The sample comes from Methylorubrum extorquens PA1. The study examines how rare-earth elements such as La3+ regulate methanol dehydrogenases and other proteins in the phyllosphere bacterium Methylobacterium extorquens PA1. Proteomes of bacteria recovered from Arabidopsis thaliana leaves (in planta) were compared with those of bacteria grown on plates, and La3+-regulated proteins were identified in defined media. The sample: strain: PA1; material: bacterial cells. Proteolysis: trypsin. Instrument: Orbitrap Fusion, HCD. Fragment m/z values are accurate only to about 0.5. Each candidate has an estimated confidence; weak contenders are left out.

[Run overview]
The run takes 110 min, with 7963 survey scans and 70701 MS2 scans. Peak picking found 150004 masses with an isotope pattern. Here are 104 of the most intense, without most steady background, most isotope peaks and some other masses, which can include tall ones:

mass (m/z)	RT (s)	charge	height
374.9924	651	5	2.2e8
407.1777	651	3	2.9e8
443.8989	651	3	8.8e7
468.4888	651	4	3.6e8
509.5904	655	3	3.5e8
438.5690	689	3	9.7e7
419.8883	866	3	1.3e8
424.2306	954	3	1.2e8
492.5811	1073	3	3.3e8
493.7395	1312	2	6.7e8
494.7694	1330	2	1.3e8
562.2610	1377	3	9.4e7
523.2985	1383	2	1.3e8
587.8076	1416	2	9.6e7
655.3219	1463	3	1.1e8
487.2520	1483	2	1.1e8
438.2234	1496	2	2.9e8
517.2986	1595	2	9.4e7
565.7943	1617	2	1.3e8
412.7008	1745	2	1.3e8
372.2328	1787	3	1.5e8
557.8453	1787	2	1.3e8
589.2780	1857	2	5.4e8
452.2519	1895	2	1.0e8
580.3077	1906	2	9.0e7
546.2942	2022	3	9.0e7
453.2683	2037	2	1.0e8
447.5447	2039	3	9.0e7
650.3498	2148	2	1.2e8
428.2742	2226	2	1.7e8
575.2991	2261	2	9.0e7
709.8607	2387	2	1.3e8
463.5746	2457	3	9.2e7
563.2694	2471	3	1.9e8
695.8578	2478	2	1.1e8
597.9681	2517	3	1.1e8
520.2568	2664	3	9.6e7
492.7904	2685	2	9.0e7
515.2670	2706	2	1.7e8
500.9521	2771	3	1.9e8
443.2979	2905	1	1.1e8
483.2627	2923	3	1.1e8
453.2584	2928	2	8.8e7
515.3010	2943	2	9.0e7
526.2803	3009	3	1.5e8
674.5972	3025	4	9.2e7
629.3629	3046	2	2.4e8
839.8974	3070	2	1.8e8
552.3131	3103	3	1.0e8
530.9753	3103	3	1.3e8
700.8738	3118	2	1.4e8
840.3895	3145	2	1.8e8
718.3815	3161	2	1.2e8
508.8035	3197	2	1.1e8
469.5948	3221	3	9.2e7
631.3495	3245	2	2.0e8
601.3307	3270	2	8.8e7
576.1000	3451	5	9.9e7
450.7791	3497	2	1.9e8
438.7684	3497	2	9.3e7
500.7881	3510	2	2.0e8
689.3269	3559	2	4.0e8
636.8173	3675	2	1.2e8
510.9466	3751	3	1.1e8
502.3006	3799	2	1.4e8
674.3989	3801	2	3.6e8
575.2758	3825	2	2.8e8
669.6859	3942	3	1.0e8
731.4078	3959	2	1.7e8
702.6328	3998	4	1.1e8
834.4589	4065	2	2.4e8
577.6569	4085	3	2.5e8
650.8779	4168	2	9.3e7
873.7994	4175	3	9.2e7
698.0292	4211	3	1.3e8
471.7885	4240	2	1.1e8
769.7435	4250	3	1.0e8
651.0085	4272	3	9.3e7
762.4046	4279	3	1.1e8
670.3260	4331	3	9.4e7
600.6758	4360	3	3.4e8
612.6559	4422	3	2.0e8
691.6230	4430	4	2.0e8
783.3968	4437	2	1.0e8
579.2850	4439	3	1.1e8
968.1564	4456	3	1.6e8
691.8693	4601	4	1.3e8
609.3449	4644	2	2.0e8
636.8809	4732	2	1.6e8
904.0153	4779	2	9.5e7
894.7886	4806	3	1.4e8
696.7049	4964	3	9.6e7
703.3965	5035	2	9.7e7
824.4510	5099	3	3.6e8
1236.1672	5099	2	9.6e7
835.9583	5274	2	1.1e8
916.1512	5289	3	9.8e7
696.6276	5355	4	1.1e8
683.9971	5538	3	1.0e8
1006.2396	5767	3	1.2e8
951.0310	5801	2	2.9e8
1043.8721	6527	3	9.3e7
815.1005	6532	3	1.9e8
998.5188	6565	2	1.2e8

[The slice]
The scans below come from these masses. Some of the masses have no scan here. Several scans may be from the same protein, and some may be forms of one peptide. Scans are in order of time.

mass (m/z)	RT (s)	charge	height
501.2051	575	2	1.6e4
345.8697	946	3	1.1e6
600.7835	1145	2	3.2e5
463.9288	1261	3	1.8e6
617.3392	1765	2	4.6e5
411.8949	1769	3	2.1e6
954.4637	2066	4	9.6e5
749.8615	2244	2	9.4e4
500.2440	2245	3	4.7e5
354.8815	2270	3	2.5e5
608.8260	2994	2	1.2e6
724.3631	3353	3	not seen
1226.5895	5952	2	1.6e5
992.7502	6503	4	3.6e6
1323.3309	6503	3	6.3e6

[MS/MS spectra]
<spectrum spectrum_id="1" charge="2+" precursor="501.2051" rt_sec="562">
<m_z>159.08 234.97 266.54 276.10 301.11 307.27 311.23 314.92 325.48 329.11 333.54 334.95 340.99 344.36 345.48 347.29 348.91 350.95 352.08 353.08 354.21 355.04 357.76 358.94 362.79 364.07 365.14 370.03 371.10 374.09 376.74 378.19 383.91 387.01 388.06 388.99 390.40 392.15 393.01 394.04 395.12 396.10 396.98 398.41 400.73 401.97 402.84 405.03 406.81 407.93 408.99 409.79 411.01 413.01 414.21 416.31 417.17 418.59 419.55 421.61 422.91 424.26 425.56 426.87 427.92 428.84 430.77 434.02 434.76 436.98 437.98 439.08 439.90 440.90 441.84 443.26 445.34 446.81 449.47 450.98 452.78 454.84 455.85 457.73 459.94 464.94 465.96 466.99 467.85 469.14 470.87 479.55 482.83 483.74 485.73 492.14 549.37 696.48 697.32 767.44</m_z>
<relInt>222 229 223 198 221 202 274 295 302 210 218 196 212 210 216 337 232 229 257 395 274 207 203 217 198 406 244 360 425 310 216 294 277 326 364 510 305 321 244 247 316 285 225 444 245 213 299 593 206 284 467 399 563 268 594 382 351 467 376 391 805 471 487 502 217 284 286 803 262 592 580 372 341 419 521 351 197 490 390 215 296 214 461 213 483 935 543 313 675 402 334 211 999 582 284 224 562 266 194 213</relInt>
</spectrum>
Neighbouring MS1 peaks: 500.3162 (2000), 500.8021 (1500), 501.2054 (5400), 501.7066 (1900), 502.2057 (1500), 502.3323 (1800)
First choice: M[+15.9949]SAM[+15.9949]DSATR
Match confidence: fairly confident, 90%
Source protein: ATP synthase gamma chain (atpG, A9W2R2, Methylorubrum extorquens)
Peaks accounted for:
- 234.97: b2
- 276.10: y2
- 347.29: y3
- 434.02: y4
- 492.14: prec-H2O 2+
- 549.37: y5
- 696.48: y6
- 767.44: y7

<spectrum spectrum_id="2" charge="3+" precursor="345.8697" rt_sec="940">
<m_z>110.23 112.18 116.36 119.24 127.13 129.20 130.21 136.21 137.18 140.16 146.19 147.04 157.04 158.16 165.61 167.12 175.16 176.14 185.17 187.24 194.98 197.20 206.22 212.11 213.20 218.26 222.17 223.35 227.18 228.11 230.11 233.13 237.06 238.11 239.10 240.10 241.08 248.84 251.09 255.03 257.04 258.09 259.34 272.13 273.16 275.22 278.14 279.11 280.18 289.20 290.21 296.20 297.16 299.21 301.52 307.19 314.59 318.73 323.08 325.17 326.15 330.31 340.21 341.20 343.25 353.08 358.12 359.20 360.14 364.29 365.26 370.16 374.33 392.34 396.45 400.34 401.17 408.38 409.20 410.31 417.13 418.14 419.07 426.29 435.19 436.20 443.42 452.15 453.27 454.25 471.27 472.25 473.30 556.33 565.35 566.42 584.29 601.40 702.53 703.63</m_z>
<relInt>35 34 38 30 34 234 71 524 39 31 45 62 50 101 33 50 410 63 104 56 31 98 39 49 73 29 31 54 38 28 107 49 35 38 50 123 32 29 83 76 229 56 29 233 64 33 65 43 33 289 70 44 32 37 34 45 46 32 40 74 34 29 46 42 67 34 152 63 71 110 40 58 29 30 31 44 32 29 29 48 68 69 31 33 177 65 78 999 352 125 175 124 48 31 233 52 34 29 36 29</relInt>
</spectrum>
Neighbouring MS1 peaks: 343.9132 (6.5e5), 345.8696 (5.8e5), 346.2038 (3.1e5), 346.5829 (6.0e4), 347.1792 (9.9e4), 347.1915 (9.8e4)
First choice: KQTLIYNR
Match confidence: confident, 99%
Source protein: ATP synthase gamma chain (atpG, A9W2R2, Methylorubrum extorquens)
Peaks accounted for:
- 129.20: b2 2+
- 136.21: imm(Y)
- 158.16: y1-NH3
- 175.16: y1
- 240.10: b2-NH3
- 257.04: b2
- 272.13: y2-NH3
- 289.20: y2
- 358.12: b3
- 435.19: y3-NH3
- 436.20: y3-NH3 iso1
- 452.15: y3
- 453.27: y3 iso1
- 471.27: b4
- 565.35: y4
- 566.42: y4 iso1
- 584.29: b5

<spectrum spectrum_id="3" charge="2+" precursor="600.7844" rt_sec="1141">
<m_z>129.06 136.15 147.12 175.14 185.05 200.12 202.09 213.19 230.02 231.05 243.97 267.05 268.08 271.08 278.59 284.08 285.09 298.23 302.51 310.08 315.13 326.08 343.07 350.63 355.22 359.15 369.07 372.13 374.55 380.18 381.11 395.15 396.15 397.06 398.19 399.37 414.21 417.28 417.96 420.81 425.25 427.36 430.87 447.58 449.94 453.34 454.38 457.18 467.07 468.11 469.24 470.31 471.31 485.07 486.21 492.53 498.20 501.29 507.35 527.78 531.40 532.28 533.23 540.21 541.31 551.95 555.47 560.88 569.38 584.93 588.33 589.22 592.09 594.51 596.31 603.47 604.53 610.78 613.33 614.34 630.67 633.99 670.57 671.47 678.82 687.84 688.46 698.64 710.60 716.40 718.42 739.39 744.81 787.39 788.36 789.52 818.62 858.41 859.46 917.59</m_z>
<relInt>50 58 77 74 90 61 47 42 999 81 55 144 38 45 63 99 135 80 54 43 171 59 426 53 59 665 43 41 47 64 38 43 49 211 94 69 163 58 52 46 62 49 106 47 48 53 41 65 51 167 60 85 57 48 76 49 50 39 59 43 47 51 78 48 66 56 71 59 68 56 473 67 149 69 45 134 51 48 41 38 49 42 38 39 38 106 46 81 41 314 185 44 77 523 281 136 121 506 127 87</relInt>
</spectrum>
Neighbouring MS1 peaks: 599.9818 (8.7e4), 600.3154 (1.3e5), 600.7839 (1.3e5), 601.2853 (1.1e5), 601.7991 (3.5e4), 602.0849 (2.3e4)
First choice: DNIAAQGGDPSR
Match confidence: confident, 99%
Source protein: Alpha/beta hydrolase protein (TK0001_4096, A0A2N9ATR5, Methylorubrum extorquens)
Peaks accounted for:
- 175.14: y1
- 202.09: a2
- 213.19: b2-NH3
- 230.02: b2
- 315.13: a3
- 326.08: b3-NH3
- 343.07: b3
- 359.15: y3
- 396.15: b4-H2O
- 397.06: b4-NH3
- 414.21: b4
- 468.11: b5-NH3
- 469.24: b5-NH3 iso1
- 531.40: y5
- 588.33: y6
- 589.22: y6 iso1
- 592.09: prec-H2O 2+
- 596.31: b6-NH3
- 613.33: b6
- 716.40: y7
- 787.39: y8
- 788.36: y8 iso1
- 858.41: y9
- 859.46: y9 iso1

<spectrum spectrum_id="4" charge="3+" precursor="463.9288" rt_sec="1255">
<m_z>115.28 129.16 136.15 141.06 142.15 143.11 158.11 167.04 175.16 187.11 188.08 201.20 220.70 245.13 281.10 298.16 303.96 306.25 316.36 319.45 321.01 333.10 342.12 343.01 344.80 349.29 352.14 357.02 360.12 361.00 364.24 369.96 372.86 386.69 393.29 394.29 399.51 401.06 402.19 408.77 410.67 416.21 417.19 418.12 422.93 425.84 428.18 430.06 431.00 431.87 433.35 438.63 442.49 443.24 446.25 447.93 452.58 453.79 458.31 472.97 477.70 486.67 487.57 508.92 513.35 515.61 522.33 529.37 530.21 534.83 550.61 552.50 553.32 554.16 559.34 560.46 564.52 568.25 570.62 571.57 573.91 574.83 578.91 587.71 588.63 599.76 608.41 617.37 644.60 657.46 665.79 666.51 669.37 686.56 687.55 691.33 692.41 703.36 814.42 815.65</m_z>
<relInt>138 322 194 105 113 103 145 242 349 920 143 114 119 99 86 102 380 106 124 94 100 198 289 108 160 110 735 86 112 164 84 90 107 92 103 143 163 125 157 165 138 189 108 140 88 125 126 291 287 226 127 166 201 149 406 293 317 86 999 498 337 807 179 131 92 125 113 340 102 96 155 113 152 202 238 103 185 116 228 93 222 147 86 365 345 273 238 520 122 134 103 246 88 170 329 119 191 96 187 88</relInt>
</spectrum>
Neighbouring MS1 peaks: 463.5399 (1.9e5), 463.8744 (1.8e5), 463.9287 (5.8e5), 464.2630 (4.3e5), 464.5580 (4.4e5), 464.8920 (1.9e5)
First choice: RQFRDQIIASR
Match confidence: confident, 99%
Source protein: ATP synthase gamma chain (atpG, A9W2R2, Methylorubrum extorquens)
Peaks accounted for:
- 129.16: a1
- 175.16: y1
- 333.10: y3
- 352.14: b5 2+
- 416.21: b6 2+
- 446.25: y4
- 458.31: prec-H2O 3+
- 472.97: b7 2+
- 529.37: b8 2+
- 553.32: y9 2+
- 559.34: y5
- 560.46: y5 iso1
- 608.41: b10 2+ or y10-H2O 2+
- 617.37: y10 2+
- 687.55: y6
- 703.36: b5

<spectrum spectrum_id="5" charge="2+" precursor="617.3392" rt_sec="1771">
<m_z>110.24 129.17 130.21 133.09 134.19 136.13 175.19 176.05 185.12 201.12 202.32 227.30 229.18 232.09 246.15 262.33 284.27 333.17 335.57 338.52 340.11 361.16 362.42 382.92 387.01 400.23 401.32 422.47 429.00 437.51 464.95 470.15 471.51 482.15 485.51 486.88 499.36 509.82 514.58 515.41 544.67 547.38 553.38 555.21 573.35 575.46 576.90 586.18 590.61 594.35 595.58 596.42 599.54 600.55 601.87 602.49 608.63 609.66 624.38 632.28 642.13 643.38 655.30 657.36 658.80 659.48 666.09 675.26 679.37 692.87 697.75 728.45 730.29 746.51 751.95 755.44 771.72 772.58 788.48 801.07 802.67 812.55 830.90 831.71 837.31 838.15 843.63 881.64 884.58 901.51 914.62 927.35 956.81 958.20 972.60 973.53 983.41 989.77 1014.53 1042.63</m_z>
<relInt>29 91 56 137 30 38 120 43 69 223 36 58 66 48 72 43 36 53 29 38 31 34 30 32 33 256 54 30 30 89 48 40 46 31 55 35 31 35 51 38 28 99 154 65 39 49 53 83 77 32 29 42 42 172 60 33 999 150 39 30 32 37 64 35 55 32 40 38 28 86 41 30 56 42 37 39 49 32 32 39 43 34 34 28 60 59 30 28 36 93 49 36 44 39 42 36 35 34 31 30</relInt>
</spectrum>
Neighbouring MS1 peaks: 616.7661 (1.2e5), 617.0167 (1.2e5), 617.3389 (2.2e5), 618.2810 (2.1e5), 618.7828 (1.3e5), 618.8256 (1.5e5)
Compared with scan 4, the neutral mass is about 156.10 Da lighter. The peaks in common include scan 4's y1, y3 and y9 2+. Moved by the same mass: that scan's b5 to 547.38 (b4 here).
First choice: QFRDQIIASR
Match confidence: confident, 99%
Source protein: ATP synthase gamma chain (atpG, A9W2R2, Methylorubrum extorquens)
Peaks accounted for:
- 175.19: y1
- 262.33: y2
- 333.17: y3
- 547.38: b4
- 553.38: y9 2+
- 608.63: prec-H2O 2+
- 657.36: b5-H2O
- 675.26: b5
- 788.48: b6
- 884.58: b7-NH3
- 901.51: b7
- 972.60: b8
- 1042.63: b9-NH3

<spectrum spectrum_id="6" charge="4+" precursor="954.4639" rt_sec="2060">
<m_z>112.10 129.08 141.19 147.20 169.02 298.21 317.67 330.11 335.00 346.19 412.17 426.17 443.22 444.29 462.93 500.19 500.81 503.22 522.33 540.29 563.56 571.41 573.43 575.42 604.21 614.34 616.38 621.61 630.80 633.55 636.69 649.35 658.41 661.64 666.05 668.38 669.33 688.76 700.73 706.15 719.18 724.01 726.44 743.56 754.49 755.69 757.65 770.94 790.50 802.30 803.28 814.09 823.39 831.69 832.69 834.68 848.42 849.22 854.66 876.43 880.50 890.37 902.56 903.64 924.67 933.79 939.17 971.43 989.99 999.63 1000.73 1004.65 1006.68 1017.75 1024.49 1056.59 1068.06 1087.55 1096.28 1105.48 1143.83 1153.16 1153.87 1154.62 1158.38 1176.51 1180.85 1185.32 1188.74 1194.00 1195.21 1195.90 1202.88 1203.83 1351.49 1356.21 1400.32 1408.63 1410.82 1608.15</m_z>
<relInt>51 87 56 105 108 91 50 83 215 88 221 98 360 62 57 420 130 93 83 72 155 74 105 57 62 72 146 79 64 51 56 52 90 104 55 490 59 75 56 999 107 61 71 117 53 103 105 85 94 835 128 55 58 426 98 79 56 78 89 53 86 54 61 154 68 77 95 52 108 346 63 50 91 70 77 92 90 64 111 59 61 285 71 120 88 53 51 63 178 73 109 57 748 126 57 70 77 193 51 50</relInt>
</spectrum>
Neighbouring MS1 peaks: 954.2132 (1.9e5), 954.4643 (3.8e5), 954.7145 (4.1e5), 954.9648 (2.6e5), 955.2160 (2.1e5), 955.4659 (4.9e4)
First choice: SQESSREVTTGSVNKAPSSNSGNVPAENPAYPQPAQK isolated at M+1
Match confidence: tentative, 40%
Runners-up: SQESSREVTTGSVN[+0.9840]KAPSSNSGNVPAENPAYPQPAQK, doubtful, 35%; SQESSREVTTGSVNKAPSSN[+0.9840]SGNVPAENPAYPQPAQK, doubtful, 5%
Source protein: Uncharacterized protein (TK0001_4459, A0A2N9AUQ4, Methylorubrum extorquens)
Peaks accounted for under the best match:
- 147.20: y1
- 335.00: y6 2+
- 346.19: y3
- 443.22: y4
- 444.29: y4 iso1
- 500.19: y9 2+
- 503.22: b9 2+
- 571.41: y5
- 616.38: b18 3+ or b12-H2O 2+
- 658.41: b6-NH3
- 668.38: y6
- 669.33: y6 iso1
- 706.15: y13 2+
- 755.69: y14 2+
- 802.30: b24 3+
- 831.69: y7 or b16 2+
- 902.56: y8
- 903.64: b8
- 999.63: y9
- 1000.73: y9 iso1
- 1004.65: b9
- 1096.28: b22 2+
- 1105.48: b10
- 1153.16: b23 2+
- 1202.88: b24 2+
- 1351.49: b27 2+
- 1408.63: b28 2+
- 1410.82: y13

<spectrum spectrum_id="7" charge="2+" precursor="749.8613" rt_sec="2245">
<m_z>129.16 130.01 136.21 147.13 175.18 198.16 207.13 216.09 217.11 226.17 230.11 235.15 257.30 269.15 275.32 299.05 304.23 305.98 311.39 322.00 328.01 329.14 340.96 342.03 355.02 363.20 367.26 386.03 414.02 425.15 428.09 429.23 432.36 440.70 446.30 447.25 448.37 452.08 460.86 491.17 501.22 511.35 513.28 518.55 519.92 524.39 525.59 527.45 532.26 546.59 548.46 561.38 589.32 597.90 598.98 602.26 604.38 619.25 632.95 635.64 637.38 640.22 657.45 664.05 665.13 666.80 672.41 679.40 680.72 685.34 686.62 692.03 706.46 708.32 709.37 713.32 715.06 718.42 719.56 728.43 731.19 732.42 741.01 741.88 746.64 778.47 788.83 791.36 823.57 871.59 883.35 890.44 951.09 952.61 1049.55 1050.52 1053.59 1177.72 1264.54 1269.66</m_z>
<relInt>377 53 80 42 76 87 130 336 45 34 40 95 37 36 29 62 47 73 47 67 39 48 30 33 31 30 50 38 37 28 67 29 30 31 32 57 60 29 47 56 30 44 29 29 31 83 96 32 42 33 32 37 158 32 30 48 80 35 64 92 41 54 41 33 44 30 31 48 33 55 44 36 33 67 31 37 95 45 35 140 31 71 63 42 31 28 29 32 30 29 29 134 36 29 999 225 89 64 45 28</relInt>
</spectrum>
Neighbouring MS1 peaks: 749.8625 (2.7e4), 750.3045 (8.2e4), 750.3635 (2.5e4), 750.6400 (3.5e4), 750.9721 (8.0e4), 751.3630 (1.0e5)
First choice: SFSKPEDAIGYER
Match confidence: confident, 99%
Source protein: 3-hydroxybutyryl-CoA dehydratase (croA, A0A2N9AJA3, Methylorubrum extorquens)
Peaks accounted for:
- 136.21: imm(Y)
- 175.18: y1
- 207.13: a2
- 235.15: b2
- 432.36: b4-H2O
- 524.39: y4
- 525.59: y9 2+
- 589.32: y10 2+ or b11-H2O 2+
- 637.38: y5
- 708.32: y6
- 709.37: y6 iso1
- 791.36: b7
- 823.57: y7
- 952.61: y8
- 1049.55: y9
- 1050.52: y9 iso1

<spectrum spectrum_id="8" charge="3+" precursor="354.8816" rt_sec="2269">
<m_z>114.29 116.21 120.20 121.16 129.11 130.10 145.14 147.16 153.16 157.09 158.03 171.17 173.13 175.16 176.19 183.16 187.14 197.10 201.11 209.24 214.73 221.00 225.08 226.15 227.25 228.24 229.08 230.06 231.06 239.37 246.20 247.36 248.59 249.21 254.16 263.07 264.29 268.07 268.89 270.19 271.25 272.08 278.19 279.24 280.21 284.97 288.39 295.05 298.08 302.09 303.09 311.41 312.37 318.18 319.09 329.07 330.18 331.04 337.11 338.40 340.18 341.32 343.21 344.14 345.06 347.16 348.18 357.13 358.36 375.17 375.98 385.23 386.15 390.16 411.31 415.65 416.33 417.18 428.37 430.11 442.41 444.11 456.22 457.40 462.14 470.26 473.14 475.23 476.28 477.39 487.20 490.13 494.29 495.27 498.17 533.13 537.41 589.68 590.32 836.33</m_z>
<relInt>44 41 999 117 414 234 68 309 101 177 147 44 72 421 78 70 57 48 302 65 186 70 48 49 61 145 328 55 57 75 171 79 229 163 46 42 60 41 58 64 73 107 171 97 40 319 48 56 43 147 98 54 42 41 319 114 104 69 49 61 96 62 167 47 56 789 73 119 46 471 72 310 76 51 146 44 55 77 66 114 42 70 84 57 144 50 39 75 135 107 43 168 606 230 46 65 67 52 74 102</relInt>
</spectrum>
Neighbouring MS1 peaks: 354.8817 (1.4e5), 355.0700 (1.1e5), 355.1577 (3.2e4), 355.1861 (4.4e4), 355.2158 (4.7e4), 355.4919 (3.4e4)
First choice: VKDILFTAR
Match confidence: confident, 99%
Source protein: 3-hydroxybutyryl-CoA dehydratase (croA, A0A2N9AJA3, Methylorubrum extorquens)
Peaks accounted for:
- 120.20: imm(F)
- 157.09: y1-H2O
- 175.16: y1
- 228.24: b2
- 229.08: b4 2+
- 246.20: y2
- 284.97: b5 2+
- 343.21: b3
- 347.16: y3
- 456.22: b4
- 476.28: y4-H2O
- 494.29: y4
- 495.27: y4 iso1

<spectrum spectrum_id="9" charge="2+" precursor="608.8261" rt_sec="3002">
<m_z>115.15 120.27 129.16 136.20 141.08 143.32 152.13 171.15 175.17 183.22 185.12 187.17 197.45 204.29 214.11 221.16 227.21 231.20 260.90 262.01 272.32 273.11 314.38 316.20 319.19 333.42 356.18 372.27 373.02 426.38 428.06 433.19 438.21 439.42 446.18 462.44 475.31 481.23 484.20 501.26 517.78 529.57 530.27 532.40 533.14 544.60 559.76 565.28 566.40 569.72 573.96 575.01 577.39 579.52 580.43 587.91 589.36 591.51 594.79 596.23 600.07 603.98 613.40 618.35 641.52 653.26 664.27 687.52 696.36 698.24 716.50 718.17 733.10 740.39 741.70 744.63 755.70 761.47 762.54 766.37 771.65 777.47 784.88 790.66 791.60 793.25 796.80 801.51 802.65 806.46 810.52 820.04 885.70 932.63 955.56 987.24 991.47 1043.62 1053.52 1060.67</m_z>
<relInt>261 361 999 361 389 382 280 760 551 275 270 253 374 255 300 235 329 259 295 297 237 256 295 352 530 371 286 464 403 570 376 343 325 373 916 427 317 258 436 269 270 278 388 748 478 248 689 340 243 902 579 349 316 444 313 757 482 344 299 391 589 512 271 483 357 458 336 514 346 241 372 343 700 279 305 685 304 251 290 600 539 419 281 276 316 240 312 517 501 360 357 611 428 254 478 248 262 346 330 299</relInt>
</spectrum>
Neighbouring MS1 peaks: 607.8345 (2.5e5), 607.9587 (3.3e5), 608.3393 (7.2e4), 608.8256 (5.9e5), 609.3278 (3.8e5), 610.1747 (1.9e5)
Compared with scan 5, the neutral mass is about 17.03 Da lighter. Recurring here: that scan's y1, y2 and y3. Shifted by that mass: that scan's b4 to 530.27, b8 to 955.56.
First choice: [-17.0265]-QFRDQIIASR
Match confidence: confident, 99%
Source protein: ATP synthase gamma chain (atpG, A9W2R2, Methylorubrum extorquens)
Peaks accounted for:
- 120.27: imm(F)
- 175.17: y1
- 231.20: a2
- 262.01: y2
- 333.42: y3
- 446.18: y4
- 530.27: b4
- 600.07: prec-H2O 2+
- 687.52: y6
- 955.56: b8

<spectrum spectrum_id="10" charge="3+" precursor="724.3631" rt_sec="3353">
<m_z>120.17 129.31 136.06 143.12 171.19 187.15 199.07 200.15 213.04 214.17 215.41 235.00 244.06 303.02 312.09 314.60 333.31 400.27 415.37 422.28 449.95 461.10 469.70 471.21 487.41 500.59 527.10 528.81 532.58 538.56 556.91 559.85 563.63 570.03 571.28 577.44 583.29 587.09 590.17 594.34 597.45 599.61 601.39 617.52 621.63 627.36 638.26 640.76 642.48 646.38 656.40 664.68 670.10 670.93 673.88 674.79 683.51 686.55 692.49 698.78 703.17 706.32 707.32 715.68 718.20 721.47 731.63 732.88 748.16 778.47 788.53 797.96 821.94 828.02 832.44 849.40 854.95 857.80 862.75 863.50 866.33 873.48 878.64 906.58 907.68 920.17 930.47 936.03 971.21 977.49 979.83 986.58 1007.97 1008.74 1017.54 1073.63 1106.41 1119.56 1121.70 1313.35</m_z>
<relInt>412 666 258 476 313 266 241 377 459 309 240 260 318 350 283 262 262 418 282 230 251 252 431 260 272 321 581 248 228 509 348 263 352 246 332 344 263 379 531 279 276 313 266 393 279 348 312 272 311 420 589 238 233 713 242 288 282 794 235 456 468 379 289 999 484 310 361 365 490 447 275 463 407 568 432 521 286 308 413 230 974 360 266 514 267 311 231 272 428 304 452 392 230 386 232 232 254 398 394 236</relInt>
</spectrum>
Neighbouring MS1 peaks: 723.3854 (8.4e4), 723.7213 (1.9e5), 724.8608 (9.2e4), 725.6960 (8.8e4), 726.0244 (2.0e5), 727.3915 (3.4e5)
First choice: no reliable match

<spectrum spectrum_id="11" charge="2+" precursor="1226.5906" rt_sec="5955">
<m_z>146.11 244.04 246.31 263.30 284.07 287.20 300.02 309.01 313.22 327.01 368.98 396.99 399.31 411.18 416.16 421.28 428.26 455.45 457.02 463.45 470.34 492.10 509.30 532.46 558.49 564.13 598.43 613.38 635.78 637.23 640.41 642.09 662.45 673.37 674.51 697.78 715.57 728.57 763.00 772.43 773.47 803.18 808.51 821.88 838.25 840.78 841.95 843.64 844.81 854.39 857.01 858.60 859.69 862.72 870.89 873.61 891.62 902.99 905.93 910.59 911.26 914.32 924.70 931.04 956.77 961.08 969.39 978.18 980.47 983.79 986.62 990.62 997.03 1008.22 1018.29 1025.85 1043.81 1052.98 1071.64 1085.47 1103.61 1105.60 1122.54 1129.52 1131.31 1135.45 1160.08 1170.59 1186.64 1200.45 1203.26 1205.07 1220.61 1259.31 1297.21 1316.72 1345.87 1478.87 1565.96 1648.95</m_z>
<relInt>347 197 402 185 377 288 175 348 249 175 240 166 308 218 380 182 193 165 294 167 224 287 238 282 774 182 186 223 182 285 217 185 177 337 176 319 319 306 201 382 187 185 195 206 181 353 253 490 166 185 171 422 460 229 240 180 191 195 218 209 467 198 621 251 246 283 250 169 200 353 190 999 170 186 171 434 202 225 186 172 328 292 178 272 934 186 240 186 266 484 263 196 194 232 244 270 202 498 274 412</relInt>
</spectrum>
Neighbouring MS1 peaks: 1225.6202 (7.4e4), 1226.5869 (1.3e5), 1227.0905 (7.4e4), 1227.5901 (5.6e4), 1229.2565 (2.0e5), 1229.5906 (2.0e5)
First choice: MNADAETASTDELLFAVDAAGIAR
Match confidence: confident, 99%
Source protein: 3-hydroxybutyryl-CoA dehydratase (croA, A0A2N9AJA3, Methylorubrum extorquens)
Peaks accounted for:
- 246.31: y2 or b2
- 416.16: y4
- 470.34: y5-NH3
- 558.49: y6
- 673.37: y7
- 674.51: y7 iso1
- 772.43: y8
- 773.47: y8 iso1
- 843.64: y9
- 844.81: y9 iso1
- 891.62: b9
- 911.26: y18 2+
- 990.62: y10
- 1103.61: y11
- 1345.87: y13
- 1648.95: y16

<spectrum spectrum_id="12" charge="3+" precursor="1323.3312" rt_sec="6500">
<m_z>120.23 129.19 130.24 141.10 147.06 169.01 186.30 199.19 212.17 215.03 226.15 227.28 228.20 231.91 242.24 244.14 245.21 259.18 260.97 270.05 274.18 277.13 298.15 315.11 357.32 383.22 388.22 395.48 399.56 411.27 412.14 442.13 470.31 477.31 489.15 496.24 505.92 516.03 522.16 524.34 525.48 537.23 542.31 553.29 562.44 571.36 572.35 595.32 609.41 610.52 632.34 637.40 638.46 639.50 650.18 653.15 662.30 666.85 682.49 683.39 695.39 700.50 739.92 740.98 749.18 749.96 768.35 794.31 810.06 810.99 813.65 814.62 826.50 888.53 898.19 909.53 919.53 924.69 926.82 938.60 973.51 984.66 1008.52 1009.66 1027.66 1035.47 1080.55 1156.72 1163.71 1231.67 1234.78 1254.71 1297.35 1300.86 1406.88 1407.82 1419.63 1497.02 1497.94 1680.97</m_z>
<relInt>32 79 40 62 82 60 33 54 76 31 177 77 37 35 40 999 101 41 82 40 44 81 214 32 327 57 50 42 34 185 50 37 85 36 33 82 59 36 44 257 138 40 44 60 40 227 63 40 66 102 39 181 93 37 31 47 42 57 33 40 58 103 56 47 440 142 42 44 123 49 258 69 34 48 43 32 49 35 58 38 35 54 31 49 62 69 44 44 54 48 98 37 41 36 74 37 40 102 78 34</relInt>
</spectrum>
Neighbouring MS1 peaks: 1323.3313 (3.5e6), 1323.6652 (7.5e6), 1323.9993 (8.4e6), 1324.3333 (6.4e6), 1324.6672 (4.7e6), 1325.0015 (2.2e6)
First choice: LIPAELPTAEGAAATGAGSDAAMEFEPNEETILETLLPK
Match confidence: confident, 99%
Source protein: ATP synthase gamma chain (atpG, A9W2R2, Methylorubrum extorquens)
Peaks accounted for:
- 120.23: imm(F)
- 147.06: y1
- 199.19: a2
- 226.15: y2-H2O
- 244.14: y2
- 357.32: y3
- 395.48: b4
- 470.31: y4
- 496.24: a5
- 524.34: b5
- 571.36: y5
- 572.35: y5 iso1
- 637.40: b6
- 638.46: b6 iso1
- 682.49: y6-H2O
- 683.39: y6-NH3
- 700.50: y6
- 749.18: y13 2+
- 813.65: y7 or y14 2+
- 926.82: y8
- 1009.66: y9-H2O
- 1027.66: y9
- 1035.47: b10
- 1156.72: y10
- 1163.71: b12
- 1234.78: b13
- 1497.02: y13
- 1497.94: y13 iso1

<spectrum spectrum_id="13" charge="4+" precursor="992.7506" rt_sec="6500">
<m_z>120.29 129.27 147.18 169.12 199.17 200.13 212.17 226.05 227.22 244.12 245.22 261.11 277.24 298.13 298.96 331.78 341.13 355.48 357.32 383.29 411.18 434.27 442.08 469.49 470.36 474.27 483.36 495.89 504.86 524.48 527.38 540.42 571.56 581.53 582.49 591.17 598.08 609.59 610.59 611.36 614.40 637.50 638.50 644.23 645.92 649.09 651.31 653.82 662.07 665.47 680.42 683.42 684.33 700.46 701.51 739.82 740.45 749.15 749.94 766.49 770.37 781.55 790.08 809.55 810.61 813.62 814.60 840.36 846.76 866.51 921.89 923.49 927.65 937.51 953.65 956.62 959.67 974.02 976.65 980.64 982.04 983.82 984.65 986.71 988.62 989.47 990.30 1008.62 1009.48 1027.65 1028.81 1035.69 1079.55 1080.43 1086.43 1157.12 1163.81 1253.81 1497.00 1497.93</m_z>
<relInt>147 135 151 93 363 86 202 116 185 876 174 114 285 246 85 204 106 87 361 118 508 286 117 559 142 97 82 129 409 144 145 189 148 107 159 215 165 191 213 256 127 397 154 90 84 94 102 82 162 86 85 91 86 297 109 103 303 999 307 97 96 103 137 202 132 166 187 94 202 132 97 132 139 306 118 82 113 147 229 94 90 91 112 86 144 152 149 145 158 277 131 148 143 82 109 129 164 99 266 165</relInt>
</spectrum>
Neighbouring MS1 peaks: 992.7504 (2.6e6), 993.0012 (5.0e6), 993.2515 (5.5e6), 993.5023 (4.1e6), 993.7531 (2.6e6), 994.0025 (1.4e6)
The same neutral mass as scan 12, at another charge and at about the same time. The peaks in common include that scan's y2, y3, y4, y5, y6, y9, y13 and y13 2+.
First choice: LIPAELPTAEGAAATGAGSDAAMEFEPNEETILETLLPK
Match confidence: fairly confident, 90%
Source protein: ATP synthase gamma chain (atpG, A9W2R2, Methylorubrum extorquens)
Peaks accounted for:
- 147.18: y1
- 199.17: a2
- 227.22: b2
- 244.12: y2
- 357.32: y3
- 470.36: y4
- 571.56: y5
- 637.50: b6
- 638.50: b6 iso1
- 683.42: y6-NH3
- 700.46: y6
- 701.51: y6 iso1
- 749.15: y13 2+
- 813.62: y7 or y14 2+
- 959.67: b22-H2O 2+
- 988.62: prec-H2O 4+
- 1027.65: y9
- 1028.81: y9 iso1
- 1035.69: b10
- 1497.00: y13
- 1497.93: y13 iso1

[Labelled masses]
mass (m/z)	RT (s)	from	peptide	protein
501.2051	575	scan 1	M[+15.9949]SAM[+15.9949]DSATR	atpG
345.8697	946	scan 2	KQTLIYNR	atpG
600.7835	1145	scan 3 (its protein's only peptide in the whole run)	DNIAAQGGDPSR	Alpha/beta hydrolase protein (A0A2N9ATR5) (rests on one peptide)
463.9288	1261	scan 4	RQFRDQIIASR	atpG
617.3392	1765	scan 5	QFRDQIIASR	atpG
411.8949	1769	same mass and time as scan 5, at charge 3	QFRDQIIASR	atpG
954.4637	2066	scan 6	SQESSREVTTGSVNKAPSSNSGNVPAENPAYPQPAQK isolated at M+1 (modification uncertain)	Uncharacterized protein (A0A2N9AUQ4)
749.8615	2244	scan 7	SFSKPEDAIGYER	croA
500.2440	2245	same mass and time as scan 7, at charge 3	SFSKPEDAIGYER	croA
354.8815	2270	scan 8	VKDILFTAR	croA
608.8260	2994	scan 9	[-17.0265]-QFRDQIIASR	atpG
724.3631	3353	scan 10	unassigned	-
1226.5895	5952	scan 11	MNADAETASTDELLFAVDAAGIAR	croA
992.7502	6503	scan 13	LIPAELPTAEGAAATGAGSDAAMEFEPNEETILETLLPK	atpG
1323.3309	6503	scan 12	LIPAELPTAEGAAATGAGSDAAMEFEPNEETILETLLPK	atpG

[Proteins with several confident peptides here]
- Scans 1, 2, 4, 5, 9, 12 and 13: 5 peptides of ATP synthase gamma chain (atpG, A9W2R2, Methylorubrum extorquens). These scans cover residues 131-141, 193-231, 253-261 and 269-276 of its 296 residues.
- Scans 7, 8 and 11: 3 peptides of 3-hydroxybutyryl-CoA dehydratase (croA, A0A2N9AJA3, Methylorubrum extorquens). These scans cover residues 1-24, 81-93 and 168-176 of its 275 residues.